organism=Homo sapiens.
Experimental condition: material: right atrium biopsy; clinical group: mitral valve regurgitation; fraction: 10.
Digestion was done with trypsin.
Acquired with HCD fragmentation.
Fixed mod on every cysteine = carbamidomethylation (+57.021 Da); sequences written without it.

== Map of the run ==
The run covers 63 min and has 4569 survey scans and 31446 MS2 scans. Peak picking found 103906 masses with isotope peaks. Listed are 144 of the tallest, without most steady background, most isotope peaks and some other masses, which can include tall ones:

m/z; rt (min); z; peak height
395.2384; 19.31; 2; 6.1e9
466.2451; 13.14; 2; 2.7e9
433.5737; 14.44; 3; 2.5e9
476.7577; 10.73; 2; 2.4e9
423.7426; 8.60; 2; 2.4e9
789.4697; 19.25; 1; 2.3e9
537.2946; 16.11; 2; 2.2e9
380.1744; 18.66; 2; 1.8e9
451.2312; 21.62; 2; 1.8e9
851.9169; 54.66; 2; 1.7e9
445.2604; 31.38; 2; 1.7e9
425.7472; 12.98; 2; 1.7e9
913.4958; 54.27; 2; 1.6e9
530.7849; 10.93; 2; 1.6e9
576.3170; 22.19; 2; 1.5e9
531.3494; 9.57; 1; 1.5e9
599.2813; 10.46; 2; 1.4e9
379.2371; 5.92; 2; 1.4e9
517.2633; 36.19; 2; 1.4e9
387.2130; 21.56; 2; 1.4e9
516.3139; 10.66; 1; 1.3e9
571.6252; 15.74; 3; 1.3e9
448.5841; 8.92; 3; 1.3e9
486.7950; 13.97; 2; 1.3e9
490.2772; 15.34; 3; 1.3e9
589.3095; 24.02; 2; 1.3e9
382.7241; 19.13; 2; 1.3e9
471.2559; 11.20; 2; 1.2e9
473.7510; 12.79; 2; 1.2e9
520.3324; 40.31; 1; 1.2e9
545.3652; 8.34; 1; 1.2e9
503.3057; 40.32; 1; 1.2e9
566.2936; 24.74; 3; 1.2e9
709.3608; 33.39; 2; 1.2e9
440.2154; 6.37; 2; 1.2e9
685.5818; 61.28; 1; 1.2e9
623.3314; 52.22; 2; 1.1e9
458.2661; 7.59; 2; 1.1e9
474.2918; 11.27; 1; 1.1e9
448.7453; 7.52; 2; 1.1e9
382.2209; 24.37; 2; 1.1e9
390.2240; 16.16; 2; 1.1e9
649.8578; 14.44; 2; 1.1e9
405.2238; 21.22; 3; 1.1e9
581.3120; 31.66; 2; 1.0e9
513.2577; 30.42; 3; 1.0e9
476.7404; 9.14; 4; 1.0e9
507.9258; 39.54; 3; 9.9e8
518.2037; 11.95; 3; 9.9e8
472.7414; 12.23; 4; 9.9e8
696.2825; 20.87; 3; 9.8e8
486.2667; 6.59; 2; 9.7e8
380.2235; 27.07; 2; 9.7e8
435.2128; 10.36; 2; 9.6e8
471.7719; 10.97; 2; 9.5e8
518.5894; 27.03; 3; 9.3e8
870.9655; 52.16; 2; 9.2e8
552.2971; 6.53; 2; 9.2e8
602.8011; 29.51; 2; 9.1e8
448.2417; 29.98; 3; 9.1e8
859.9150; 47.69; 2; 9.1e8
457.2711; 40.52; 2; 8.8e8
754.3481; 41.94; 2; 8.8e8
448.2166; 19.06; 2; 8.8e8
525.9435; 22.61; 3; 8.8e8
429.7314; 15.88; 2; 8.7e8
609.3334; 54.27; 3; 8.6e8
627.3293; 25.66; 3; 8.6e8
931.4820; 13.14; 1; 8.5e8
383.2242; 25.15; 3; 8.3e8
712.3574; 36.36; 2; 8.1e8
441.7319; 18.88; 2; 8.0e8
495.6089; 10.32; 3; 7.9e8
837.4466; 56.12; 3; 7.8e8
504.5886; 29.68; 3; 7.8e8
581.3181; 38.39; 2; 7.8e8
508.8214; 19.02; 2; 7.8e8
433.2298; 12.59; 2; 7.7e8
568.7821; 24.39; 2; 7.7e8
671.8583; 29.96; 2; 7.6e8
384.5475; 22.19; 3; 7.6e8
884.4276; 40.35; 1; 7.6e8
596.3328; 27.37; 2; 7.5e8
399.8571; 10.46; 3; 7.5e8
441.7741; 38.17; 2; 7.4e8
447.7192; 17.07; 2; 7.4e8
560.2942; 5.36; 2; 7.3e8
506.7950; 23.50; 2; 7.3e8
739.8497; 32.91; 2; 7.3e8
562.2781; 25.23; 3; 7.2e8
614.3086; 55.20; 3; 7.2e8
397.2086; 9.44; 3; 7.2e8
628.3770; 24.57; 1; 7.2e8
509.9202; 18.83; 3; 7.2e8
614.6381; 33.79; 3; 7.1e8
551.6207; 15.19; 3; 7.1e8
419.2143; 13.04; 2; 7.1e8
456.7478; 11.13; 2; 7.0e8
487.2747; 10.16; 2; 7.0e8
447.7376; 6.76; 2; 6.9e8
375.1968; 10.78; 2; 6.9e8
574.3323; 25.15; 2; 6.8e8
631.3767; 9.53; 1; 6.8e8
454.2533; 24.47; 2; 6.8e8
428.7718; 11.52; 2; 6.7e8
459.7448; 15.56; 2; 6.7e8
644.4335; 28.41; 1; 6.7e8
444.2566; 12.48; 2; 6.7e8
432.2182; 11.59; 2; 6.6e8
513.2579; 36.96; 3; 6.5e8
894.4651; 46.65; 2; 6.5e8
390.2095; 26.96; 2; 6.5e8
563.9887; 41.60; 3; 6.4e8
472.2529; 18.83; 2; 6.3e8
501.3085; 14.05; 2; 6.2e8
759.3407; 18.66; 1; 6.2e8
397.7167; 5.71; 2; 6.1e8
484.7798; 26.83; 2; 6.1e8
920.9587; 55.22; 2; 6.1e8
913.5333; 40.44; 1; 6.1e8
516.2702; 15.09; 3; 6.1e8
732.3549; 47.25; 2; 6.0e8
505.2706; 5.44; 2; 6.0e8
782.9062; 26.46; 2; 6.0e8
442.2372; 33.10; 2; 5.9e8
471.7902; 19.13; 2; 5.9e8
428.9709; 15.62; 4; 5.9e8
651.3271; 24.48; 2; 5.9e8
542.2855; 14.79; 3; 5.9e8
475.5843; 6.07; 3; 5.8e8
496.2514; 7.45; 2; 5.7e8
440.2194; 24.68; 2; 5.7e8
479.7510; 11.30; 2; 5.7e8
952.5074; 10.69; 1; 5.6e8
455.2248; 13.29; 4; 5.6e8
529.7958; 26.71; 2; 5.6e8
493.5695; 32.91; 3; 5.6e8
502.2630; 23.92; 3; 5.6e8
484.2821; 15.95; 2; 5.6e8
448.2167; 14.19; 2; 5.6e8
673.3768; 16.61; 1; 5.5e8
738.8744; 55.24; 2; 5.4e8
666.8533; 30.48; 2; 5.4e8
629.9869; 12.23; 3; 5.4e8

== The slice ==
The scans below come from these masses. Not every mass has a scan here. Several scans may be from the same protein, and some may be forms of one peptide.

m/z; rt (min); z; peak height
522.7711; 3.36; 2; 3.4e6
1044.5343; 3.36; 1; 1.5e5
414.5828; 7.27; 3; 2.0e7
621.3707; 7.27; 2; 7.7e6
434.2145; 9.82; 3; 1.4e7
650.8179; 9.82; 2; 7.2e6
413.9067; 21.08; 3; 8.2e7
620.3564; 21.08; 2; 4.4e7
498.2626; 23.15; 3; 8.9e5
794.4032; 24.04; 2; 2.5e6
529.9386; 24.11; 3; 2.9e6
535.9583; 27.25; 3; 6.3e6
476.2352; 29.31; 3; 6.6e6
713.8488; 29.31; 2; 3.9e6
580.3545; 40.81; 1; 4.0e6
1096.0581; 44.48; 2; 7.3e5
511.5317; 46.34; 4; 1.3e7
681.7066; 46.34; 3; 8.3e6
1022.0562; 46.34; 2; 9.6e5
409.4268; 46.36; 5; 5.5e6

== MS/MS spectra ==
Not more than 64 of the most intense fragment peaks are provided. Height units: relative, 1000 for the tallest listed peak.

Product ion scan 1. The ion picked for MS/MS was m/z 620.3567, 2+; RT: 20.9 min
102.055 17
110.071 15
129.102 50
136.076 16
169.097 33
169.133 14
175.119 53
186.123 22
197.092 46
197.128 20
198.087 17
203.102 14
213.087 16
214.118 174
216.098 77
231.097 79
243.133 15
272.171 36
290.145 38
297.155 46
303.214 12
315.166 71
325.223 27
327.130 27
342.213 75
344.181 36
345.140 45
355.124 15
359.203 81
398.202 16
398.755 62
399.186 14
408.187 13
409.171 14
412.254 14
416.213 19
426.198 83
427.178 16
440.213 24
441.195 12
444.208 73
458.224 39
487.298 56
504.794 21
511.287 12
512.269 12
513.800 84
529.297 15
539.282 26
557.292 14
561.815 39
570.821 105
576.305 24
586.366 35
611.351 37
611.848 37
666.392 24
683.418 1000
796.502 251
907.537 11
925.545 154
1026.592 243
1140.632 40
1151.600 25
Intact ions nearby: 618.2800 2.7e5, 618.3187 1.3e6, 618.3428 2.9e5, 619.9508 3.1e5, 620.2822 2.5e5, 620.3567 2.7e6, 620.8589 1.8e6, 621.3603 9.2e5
Peak assignments: 175.119: y1, 272.171: y2, 359.203: y3, 487.298: y4, 586.366: y5, 683.418: y6, 342.213: y6 2+, 796.502: y7, 398.755: y7 2+, 925.545: y8, 1026.592: y9, 513.800: y9 2+, 1140.632: y10, 570.821: y10 2+, 214.118: b2, 315.166: b3, 444.208: b4, 557.292: b5, 666.392: y6-NH3, 907.537: y8-H2O, 504.794: y9-H2O 2+, 561.815: y10-H2O 2+, 197.092: b2-NH3, 297.155: b3-H2O, 426.198: b4-H2O, 427.178: b4-NH3, 539.282: b5-H2O, 186.123: a2, 416.213: a4, 529.297: a5, 611.351: p-H2O 2+, 611.848: p-NH3 2+, 169.133: PV-CO internal, 197.128: PV internal, 198.087: NT-H2O internal, 203.102: TE-CO internal, 213.087: TE-H2O internal, 216.098: NT internal, 231.097: TE internal, 243.133: EL internal, 325.223: PVK internal, 327.130: NTE-H2O internal, 344.181: TEL internal, 345.140: NTE internal, 412.254: PVKS internal, 458.224: NTEL internal, 102.055: immonium E
Putative peptide: VNTELPVKSPR
Assignment confidence: 99%

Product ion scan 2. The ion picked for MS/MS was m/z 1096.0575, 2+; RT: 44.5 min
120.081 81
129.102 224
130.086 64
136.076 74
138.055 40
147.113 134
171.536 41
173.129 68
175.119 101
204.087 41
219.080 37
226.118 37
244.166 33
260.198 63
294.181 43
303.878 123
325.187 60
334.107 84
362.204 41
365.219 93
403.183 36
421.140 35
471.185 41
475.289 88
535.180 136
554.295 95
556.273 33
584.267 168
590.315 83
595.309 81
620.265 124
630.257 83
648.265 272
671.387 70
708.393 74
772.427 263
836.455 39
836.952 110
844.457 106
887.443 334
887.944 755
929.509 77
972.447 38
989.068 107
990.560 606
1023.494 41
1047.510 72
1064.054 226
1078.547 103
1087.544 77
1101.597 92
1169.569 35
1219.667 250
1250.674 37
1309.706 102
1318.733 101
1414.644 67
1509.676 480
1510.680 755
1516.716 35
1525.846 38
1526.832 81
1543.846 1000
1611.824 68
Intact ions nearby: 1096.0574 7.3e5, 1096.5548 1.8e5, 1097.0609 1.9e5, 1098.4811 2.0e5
Peak assignments: 147.113: y1, 294.181: y2, 365.219: y3, 595.309: y5, 708.393: y6, 990.560: y9, 1219.667: y11, 1318.733: y12, 1543.846: y14, 772.427: y14 2+, 929.509: y18 2+, 219.080: b2, 334.107: b3, 421.140: b4, 535.180: b6, 648.265: b7, 972.447: b10, 129.102: y1-H2O, 130.086: y1-NH3, 1101.597: y10-NH3, 1525.846: y14-H2O, 1526.832: y14-NH3, 471.185: b6-CH4SO, 584.267: b7-CH4SO, 630.257: b7-H2O, 1064.054: p-CH4SO 2+, 1087.544: p-NH3 2+, 226.118: PQ internal, 325.187: PQV internal, 554.295: PQVTQ internal, 120.081: immonium F
Putative peptide: M[Oxidation]ADSGGLPQVTQPGKLTEAFK
Assignment confidence: 99%

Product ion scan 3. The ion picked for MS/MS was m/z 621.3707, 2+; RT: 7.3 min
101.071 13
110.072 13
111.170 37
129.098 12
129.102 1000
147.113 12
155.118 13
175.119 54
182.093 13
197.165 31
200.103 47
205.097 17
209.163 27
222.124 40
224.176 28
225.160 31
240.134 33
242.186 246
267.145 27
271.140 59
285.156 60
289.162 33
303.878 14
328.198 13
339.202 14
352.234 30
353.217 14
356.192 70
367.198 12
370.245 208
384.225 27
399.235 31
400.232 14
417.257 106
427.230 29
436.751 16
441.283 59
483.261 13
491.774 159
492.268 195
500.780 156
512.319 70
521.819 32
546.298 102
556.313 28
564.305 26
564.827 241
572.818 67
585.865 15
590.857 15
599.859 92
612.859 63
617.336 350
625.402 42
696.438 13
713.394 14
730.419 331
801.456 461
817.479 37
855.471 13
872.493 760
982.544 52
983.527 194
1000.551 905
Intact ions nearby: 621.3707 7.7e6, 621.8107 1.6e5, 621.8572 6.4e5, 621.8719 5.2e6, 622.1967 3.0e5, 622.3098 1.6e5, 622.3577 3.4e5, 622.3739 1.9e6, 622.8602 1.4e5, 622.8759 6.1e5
Peak assignments: 175.119: y1, 289.162: y2, 417.257: y3, 546.298: y4, 617.336: y5, 730.419: y6, 801.456: y7, 872.493: y8, 436.751: y8 2+, 1000.551: y9, 500.780: y9 2+, 564.827: y10 2+, 242.186: b2, 370.245: b3, 441.283: b4, 512.319: b5, 625.402: b6, 696.438: b7, 400.232: y3-NH3, 713.394: y6-NH3, 855.471: y8-NH3, 982.544: y9-H2O, 983.527: y9-NH3, 491.774: y9-H2O 2+, 492.268: y9-NH3 2+, 556.313: y10-NH3 2+, 224.176: b2-H2O, 225.160: b2-NH3, 352.234: b3-H2O, 353.217: b3-NH3, 612.859: p-NH3 2+, 200.103: QA internal, 271.140: QAA internal, 328.198: KQA internal, 384.225: QAAI internal, 399.235: KQAA internal, 101.071: immonium Q
Putative peptide: LKQAAIAEKNR
Assignment confidence: 99%

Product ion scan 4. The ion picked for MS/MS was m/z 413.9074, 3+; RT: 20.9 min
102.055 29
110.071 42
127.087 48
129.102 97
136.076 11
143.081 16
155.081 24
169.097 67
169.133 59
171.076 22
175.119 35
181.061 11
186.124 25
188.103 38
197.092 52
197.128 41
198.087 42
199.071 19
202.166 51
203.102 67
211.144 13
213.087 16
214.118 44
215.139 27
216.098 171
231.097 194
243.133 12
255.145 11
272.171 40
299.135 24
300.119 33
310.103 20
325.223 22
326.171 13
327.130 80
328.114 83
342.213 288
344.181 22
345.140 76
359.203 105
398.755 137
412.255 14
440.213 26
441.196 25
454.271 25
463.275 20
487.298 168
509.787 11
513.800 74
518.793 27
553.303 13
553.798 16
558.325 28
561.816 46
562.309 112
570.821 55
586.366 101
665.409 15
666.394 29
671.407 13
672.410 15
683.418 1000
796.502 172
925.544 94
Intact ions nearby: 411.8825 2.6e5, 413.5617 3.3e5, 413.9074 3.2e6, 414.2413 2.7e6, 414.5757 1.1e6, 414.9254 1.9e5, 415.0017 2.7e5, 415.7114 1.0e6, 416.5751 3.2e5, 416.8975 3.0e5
Same neutral mass as scan 1, at another charge and at about the same time. Shared peaks include that scan's y5, y6, y6 2+, y7, y7 2+, y8, y9 2+ and y10 2+.
Peak assignments: 175.119: y1, 272.171: y2, 359.203: y3, 487.298: y4, 586.366: y5, 683.418: y6, 342.213: y6 2+, 796.502: y7, 398.755: y7 2+, 925.544: y8, 463.275: y8 2+, 513.800: y9 2+, 570.821: y10 2+, 214.118: b2, 255.145: y2-NH3, 665.409: y6-H2O, 666.394: y6-NH3, 454.271: y8-H2O 2+, 561.816: y10-H2O 2+, 562.309: y10-NH3 2+, 197.092: b2-NH3, 186.124: a2, 169.133: PV-CO internal, 188.103: NT-CO internal, 197.128: PV internal, 198.087: NT-H2O internal, 203.102: TE-CO internal, 211.144: LP internal, 213.087: TE-H2O internal, 215.139: EL-CO internal, 216.098: NT internal, 231.097: TE internal, 243.133: EL internal, 325.223: PVK internal, 326.171: TEL-H2O internal, 327.130: NTE-H2O internal, 344.181: TEL internal, 345.140: NTE internal, 412.255: PVKS internal, 102.055: immonium E
Putative peptide: VNTELPVKSPR
Assignment confidence: 99%

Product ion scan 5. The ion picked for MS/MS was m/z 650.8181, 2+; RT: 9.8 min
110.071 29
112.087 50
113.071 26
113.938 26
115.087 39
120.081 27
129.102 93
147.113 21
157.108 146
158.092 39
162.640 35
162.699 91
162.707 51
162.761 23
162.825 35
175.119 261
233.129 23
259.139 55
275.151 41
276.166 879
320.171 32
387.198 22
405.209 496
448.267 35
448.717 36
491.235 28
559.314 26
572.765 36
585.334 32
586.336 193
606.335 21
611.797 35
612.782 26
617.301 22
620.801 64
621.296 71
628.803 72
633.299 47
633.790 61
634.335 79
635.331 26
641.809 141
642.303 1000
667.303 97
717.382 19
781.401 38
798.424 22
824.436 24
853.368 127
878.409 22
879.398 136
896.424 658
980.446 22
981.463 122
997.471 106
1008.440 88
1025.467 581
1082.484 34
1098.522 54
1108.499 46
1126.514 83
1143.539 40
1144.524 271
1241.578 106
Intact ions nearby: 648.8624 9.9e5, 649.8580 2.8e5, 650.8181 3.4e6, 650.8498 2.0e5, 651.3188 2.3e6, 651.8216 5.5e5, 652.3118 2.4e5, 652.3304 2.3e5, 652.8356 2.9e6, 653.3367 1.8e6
Peak assignments: 175.119: y1, 276.166: y2, 405.209: y3, 667.303: y5, 853.368: y7, 981.463: y8, 491.235: y8 2+, 1144.524: y9, 572.765: y9 2+, 320.171: b2, 448.267: b3, 634.335: b5, 781.401: b6, 896.424: b7, 448.717: b7 2+, 1025.467: b8, 1126.514: b9, 157.108: y1-H2O, 158.092: y1-NH3, 259.139: y2-NH3, 387.198: y3-H2O, 617.301: b5-NH3, 878.409: b7-H2O, 879.398: b7-NH3, 1008.440: b8-NH3, 1108.499: b9-H2O, 606.335: a5, 997.471: a8, 1098.522: a9, 641.809: p-H2O 2+, 642.303: p-NH3 2+, 112.087: immonium R-NH3, 120.081: immonium F
Putative peptide: RYKGEFDETR
Assignment confidence: 99%

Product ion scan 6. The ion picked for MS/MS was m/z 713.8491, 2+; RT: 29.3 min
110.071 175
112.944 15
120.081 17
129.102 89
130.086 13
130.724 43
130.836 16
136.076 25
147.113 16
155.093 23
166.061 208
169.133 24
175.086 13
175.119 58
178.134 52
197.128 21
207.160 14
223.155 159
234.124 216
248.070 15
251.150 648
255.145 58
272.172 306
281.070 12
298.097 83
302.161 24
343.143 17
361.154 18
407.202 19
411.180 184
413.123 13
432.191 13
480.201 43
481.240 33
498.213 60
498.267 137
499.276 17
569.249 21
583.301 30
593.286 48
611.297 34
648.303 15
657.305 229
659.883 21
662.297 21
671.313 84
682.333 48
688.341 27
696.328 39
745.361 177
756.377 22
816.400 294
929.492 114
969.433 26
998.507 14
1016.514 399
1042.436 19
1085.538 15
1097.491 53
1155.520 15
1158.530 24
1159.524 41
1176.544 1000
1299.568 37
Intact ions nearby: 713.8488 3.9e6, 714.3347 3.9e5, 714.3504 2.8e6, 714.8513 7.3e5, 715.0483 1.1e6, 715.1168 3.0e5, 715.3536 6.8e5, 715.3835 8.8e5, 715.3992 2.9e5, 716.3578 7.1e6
Peak assignments: 175.119: y1, 272.172: y2, 498.267: y4, 688.341: y5, 745.361: y6, 816.400: y7, 929.492: y8, 1016.514: y9, 1176.544: y10, 657.305: y11 2+, 251.150: b2, 411.180: b3, 498.213: b4, 611.297: b5, 682.333: b6, 1155.520: b10, 255.145: y2-NH3, 481.240: y4-NH3, 671.313: y5-NH3, 998.507: y9-H2O, 1158.530: y10-H2O, 1159.524: y10-NH3, 648.303: y11-H2O 2+, 480.201: b4-H2O, 593.286: b5-H2O, 223.155: a2, 583.301: a5, 248.070: CS internal, 298.097: HC internal, 343.143: CSI-H2O internal, 361.154: CSI internal, 432.191: CSIA internal, 110.071: immonium H
Putative peptide: LHCSIAGW[Trp->Kynurenin]PEPR
Assignment confidence: 90%

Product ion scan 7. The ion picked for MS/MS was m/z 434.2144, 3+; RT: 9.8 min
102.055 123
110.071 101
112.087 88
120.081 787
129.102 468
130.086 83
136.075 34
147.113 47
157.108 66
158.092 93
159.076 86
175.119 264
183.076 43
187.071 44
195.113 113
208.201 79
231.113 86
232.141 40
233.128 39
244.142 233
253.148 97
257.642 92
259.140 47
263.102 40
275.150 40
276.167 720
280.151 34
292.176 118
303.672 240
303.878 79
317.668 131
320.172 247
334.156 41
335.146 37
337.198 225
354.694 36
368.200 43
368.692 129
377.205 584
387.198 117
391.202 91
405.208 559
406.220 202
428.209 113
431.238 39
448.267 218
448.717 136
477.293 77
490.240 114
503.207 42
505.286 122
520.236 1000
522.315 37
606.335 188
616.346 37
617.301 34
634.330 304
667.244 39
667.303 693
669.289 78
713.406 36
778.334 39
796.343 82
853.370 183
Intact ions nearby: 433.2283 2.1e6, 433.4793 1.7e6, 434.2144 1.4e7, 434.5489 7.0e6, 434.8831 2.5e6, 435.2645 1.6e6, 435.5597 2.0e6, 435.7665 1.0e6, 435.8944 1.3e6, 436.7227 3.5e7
The same neutral mass as scan 5, at another charge and at about the same time. Shared peaks include scan 5's b3, b5, b7 2+, y1, y2, y3, y5 and y7.
Peak assignments: 175.119: y1, 276.167: y2, 405.208: y3, 520.236: y4, 667.303: y5, 334.156: y5 2+, 796.343: y6, 853.370: y7, 320.172: b2, 448.267: b3, 505.286: b4, 253.148: b4 2+, 634.330: b5, 317.668: b5 2+, 391.202: b6 2+, 448.717: b7 2+, 157.108: y1-H2O, 158.092: y1-NH3, 259.140: y2-NH3, 387.198: y3-H2O, 503.207: y4-NH3, 778.334: y6-H2O, 431.238: b3-NH3, 244.142: b4-H2O 2+, 617.301: b5-NH3, 292.176: a2, 477.293: a4, 606.335: a5, 428.209: p-H2O 3+, 159.076: GE-CO internal, 187.071: GE internal, 263.102: FD internal, 102.055: immonium E, 112.087: immonium R-NH3, 120.081: immonium F, 136.075: immonium Y
Putative peptide: RYKGEFDETR
Assignment confidence: 99%

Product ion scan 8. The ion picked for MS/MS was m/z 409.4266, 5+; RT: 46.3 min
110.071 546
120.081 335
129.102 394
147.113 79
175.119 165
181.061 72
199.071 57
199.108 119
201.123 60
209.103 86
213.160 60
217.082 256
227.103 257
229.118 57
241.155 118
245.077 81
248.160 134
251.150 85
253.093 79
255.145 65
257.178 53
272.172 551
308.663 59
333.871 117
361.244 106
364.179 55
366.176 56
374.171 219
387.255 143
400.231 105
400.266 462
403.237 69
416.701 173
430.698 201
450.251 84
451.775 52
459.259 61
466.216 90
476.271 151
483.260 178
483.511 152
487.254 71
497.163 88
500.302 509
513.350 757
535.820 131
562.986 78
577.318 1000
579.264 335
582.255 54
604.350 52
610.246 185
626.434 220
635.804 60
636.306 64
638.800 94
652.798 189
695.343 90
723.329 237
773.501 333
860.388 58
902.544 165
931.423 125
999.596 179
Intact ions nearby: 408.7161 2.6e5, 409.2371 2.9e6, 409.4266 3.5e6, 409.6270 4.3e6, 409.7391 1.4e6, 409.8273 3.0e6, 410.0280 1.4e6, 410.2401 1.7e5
Peak assignments: 175.119: y1, 272.172: y2, 400.266: y3, 513.350: y4, 257.178: y4 2+, 626.434: y5, 773.501: y6, 387.255: y6 2+, 902.544: y7, 451.775: y7 2+, 999.596: y8, 500.302: y8 2+, 333.871: y8 3+, 535.820: y9 2+, 604.350: y10 2+, 403.237: y10 3+, 229.118: b2, 610.246: b5, 723.329: b6, 635.804: b11 2+, 255.145: y2-NH3, 201.123: a2, 582.255: a5, 199.108: PE-CO internal, 209.103: HA internal, 217.082: N[Deamidated]E-CO internal, 227.103: PE internal, 245.077: N[Deamidated]E internal, 251.150: HL internal, 253.093: DH internal, 366.176: DHL internal, 374.171: PEF internal, 487.254: PEFI internal, 497.163: N[Deamidated]EDH internal, 110.071: immonium H, 120.081: immonium F, 636.306: b11 2+ iso1
Putative peptide: LN[Deamidated]EDHLLHAPEFIIKPR
Assignment confidence: 98%

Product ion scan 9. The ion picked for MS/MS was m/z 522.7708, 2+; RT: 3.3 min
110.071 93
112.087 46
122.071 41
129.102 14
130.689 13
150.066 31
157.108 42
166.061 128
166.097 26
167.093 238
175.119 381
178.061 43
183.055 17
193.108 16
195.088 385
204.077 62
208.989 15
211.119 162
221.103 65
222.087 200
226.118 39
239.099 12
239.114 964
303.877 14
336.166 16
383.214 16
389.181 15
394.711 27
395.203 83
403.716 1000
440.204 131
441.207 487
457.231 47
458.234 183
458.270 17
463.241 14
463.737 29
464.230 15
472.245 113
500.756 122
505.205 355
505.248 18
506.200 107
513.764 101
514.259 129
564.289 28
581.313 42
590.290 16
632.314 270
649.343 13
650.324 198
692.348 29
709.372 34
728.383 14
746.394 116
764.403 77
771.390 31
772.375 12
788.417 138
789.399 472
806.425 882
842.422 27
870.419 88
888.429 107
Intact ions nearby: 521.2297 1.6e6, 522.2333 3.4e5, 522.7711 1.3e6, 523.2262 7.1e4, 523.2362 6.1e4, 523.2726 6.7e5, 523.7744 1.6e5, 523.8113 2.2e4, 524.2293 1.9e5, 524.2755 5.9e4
Peak assignments: 175.119: y1, 581.313: y4, 709.372: y5, 806.425: y6, 403.716: y6 2+, 472.245: y7 2+, 239.114: b2, 336.166: b3, 870.419: b7, 157.108: y1-H2O, 564.289: y4-NH3, 692.348: y5-NH3, 788.417: y6-H2O, 789.399: y6-NH3, 394.711: y6-H2O 2+, 395.203: y6-NH3 2+, 463.241: y7-H2O 2+, 463.737: y7-NH3 2+, 221.103: b2-H2O, 211.119: a2, 842.422: a7, 513.764: p-H2O 2+, 514.259: p-NH3 2+, 226.118: PQ internal, 389.181: PQY internal, 632.314: PQYSR internal, 110.071: immonium H, 112.087: immonium R-NH3
Putative peptide: THPQYSRR
Assignment confidence: 99%

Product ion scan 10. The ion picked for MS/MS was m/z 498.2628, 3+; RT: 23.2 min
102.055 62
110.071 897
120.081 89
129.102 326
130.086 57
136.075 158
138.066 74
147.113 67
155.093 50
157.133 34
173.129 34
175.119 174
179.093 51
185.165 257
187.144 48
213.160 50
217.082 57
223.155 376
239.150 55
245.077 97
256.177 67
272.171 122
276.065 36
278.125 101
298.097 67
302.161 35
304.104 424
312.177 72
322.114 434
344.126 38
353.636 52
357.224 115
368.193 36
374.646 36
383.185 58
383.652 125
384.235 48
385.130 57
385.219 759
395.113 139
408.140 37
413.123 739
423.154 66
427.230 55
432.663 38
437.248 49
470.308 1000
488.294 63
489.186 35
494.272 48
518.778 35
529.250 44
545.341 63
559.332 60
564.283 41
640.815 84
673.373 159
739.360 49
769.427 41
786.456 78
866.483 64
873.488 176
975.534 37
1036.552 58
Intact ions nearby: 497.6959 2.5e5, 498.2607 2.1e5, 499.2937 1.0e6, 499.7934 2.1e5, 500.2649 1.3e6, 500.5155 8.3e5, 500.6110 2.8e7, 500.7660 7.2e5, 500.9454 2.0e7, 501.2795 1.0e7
Peak assignments: 175.119: y1, 488.294: y4, 559.332: y5, 673.373: y6, 786.456: y7, 873.488: y8, 437.248: y8 2+, 1036.552: y9, 518.778: y9 2+, 640.815: y11 2+, 213.160: b2, 769.427: y7-NH3, 385.219: y7-NH3 2+, 185.165: a2, 408.140: DEY internal, 102.055: immonium E, 136.075: immonium Y
Putative peptide: LVDEYSLNAGKQR
Assignment confidence: 99%

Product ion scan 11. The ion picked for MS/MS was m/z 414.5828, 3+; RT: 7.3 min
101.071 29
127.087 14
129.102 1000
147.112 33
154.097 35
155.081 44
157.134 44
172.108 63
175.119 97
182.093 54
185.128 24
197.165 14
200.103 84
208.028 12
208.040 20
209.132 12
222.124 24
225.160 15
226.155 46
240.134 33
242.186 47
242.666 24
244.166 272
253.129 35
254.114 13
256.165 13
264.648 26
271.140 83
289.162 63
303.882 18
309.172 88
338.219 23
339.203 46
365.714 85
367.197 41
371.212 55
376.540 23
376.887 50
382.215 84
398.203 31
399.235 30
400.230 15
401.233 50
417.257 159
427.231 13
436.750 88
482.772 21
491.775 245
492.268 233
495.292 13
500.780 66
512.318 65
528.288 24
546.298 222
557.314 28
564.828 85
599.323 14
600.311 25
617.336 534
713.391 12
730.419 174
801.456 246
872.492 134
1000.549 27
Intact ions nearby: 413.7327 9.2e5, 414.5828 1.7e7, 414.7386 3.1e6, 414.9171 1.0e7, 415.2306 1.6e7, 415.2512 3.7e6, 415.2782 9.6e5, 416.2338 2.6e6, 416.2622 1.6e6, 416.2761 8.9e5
Same neutral mass as scan 3, at another charge and at about the same time. The peaks in common include scan 3's y5, y6, y7, y8, y8 2+, y9, y9 2+ and y10 2+.
Peak assignments: 175.119: y1, 289.162: y2, 417.257: y3, 209.132: y3 2+, 546.298: y4, 617.336: y5, 309.172: y5 2+, 730.419: y6, 365.714: y6 2+, 801.456: y7, 401.233: y7 2+, 872.492: y8, 436.750: y8 2+, 1000.549: y9, 500.780: y9 2+, 564.828: y10 2+, 376.887: y10 3+, 242.186: b2, 512.318: b5, 400.230: y3-NH3, 528.288: y4-H2O, 264.648: y4-H2O 2+, 599.323: y5-H2O, 600.311: y5-NH3, 713.391: y6-NH3, 491.775: y9-H2O 2+, 492.268: y9-NH3 2+, 225.160: b2-NH3, 495.292: b5-NH3, 157.134: AI-CO internal, 172.108: QA-CO internal, 185.128: AI internal, 200.103: QA internal, 256.165: AAI internal, 271.140: QAA internal, 399.235: KQAA internal, 101.071: immonium Q
Putative peptide: LKQAAIAEKNR
Assignment confidence: 99%

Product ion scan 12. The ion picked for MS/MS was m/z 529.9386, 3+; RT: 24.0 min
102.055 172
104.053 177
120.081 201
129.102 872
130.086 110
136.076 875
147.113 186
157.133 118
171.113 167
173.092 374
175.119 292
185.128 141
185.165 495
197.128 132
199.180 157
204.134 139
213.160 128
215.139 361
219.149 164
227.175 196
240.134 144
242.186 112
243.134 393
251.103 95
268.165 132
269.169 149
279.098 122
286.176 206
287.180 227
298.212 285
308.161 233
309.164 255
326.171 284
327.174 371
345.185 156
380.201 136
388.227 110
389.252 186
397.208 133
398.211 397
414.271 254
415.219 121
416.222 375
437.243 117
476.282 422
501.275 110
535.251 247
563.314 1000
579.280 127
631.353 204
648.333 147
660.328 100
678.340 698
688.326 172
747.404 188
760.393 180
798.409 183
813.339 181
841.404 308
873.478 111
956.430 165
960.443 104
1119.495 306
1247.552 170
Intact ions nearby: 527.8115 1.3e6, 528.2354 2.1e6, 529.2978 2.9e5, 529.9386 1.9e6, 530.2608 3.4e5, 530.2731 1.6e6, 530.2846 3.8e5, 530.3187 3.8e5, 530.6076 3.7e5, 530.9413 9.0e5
Peak assignments: 175.119: y1, 389.252: y3, 476.282: y4, 563.314: y5, 678.340: y6, 841.404: y7, 956.430: y8, 1119.495: y9, 1247.552: y10, 688.326: y11 2+, 213.160: b2, 747.404: b6, 660.328: y6-H2O, 185.165: a2, 535.251: KQYD internal, 136.076: immonium Y
Putative peptide: VLKQYDYDSSTIR
Assignment confidence: 99%

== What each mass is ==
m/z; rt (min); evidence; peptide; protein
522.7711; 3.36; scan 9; THPQYSRR; HK1
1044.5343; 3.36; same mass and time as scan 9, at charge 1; THPQYSRR; HK1
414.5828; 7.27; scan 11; LKQAAIAEKNR; MYOM1
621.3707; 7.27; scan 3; LKQAAIAEKNR; MYOM1
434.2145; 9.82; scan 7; RYKGEFDETR; MYOM1
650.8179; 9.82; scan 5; RYKGEFDETR; MYOM1
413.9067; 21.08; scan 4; VNTELPVKSPR; MYOM1
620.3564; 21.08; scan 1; VNTELPVKSPR; MYOM1
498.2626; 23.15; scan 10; LVDEYSLNAGKQR; HK1
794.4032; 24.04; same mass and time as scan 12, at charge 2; VLKQYDYDSSTIR; NIBAN1
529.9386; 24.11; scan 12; VLKQYDYDSSTIR; NIBAN1
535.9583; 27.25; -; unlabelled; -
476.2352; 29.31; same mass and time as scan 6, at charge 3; LHCSIAGW[Trp->Kynurenin]PEPR; MYOM1
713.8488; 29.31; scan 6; LHCSIAGW[Trp->Kynurenin]PEPR; MYOM1
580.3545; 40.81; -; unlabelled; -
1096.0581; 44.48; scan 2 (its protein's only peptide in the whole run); M[Oxidation]ADSGGLPQVTQPGKLTEAFK; NDRG4 (rests on one peptide)
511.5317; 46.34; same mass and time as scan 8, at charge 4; LN[Deamidated]EDHLLHAPEFIIKPR; MYOM1
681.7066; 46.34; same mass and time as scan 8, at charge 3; LN[Deamidated]EDHLLHAPEFIIKPR; MYOM1
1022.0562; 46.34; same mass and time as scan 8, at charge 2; LN[Deamidated]EDHLLHAPEFIIKPR; MYOM1
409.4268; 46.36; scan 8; LN[Deamidated]EDHLLHAPEFIIKPR; MYOM1

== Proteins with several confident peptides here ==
- Scans 1, 3, 4, 5, 6, 7, 8 and 11: 5 peptides of Myomesin-1 (MYOM1, P52179). These scans cover residues 268-284, 296-307, 371-380, 686-696 and 1561-1571 of its 1685 residues.
- Scans 9 and 10: 2 peptides of Hexokinase-1 (HK1, P19367). These scans cover residues 419-426 and 728-740 of its 917 residues.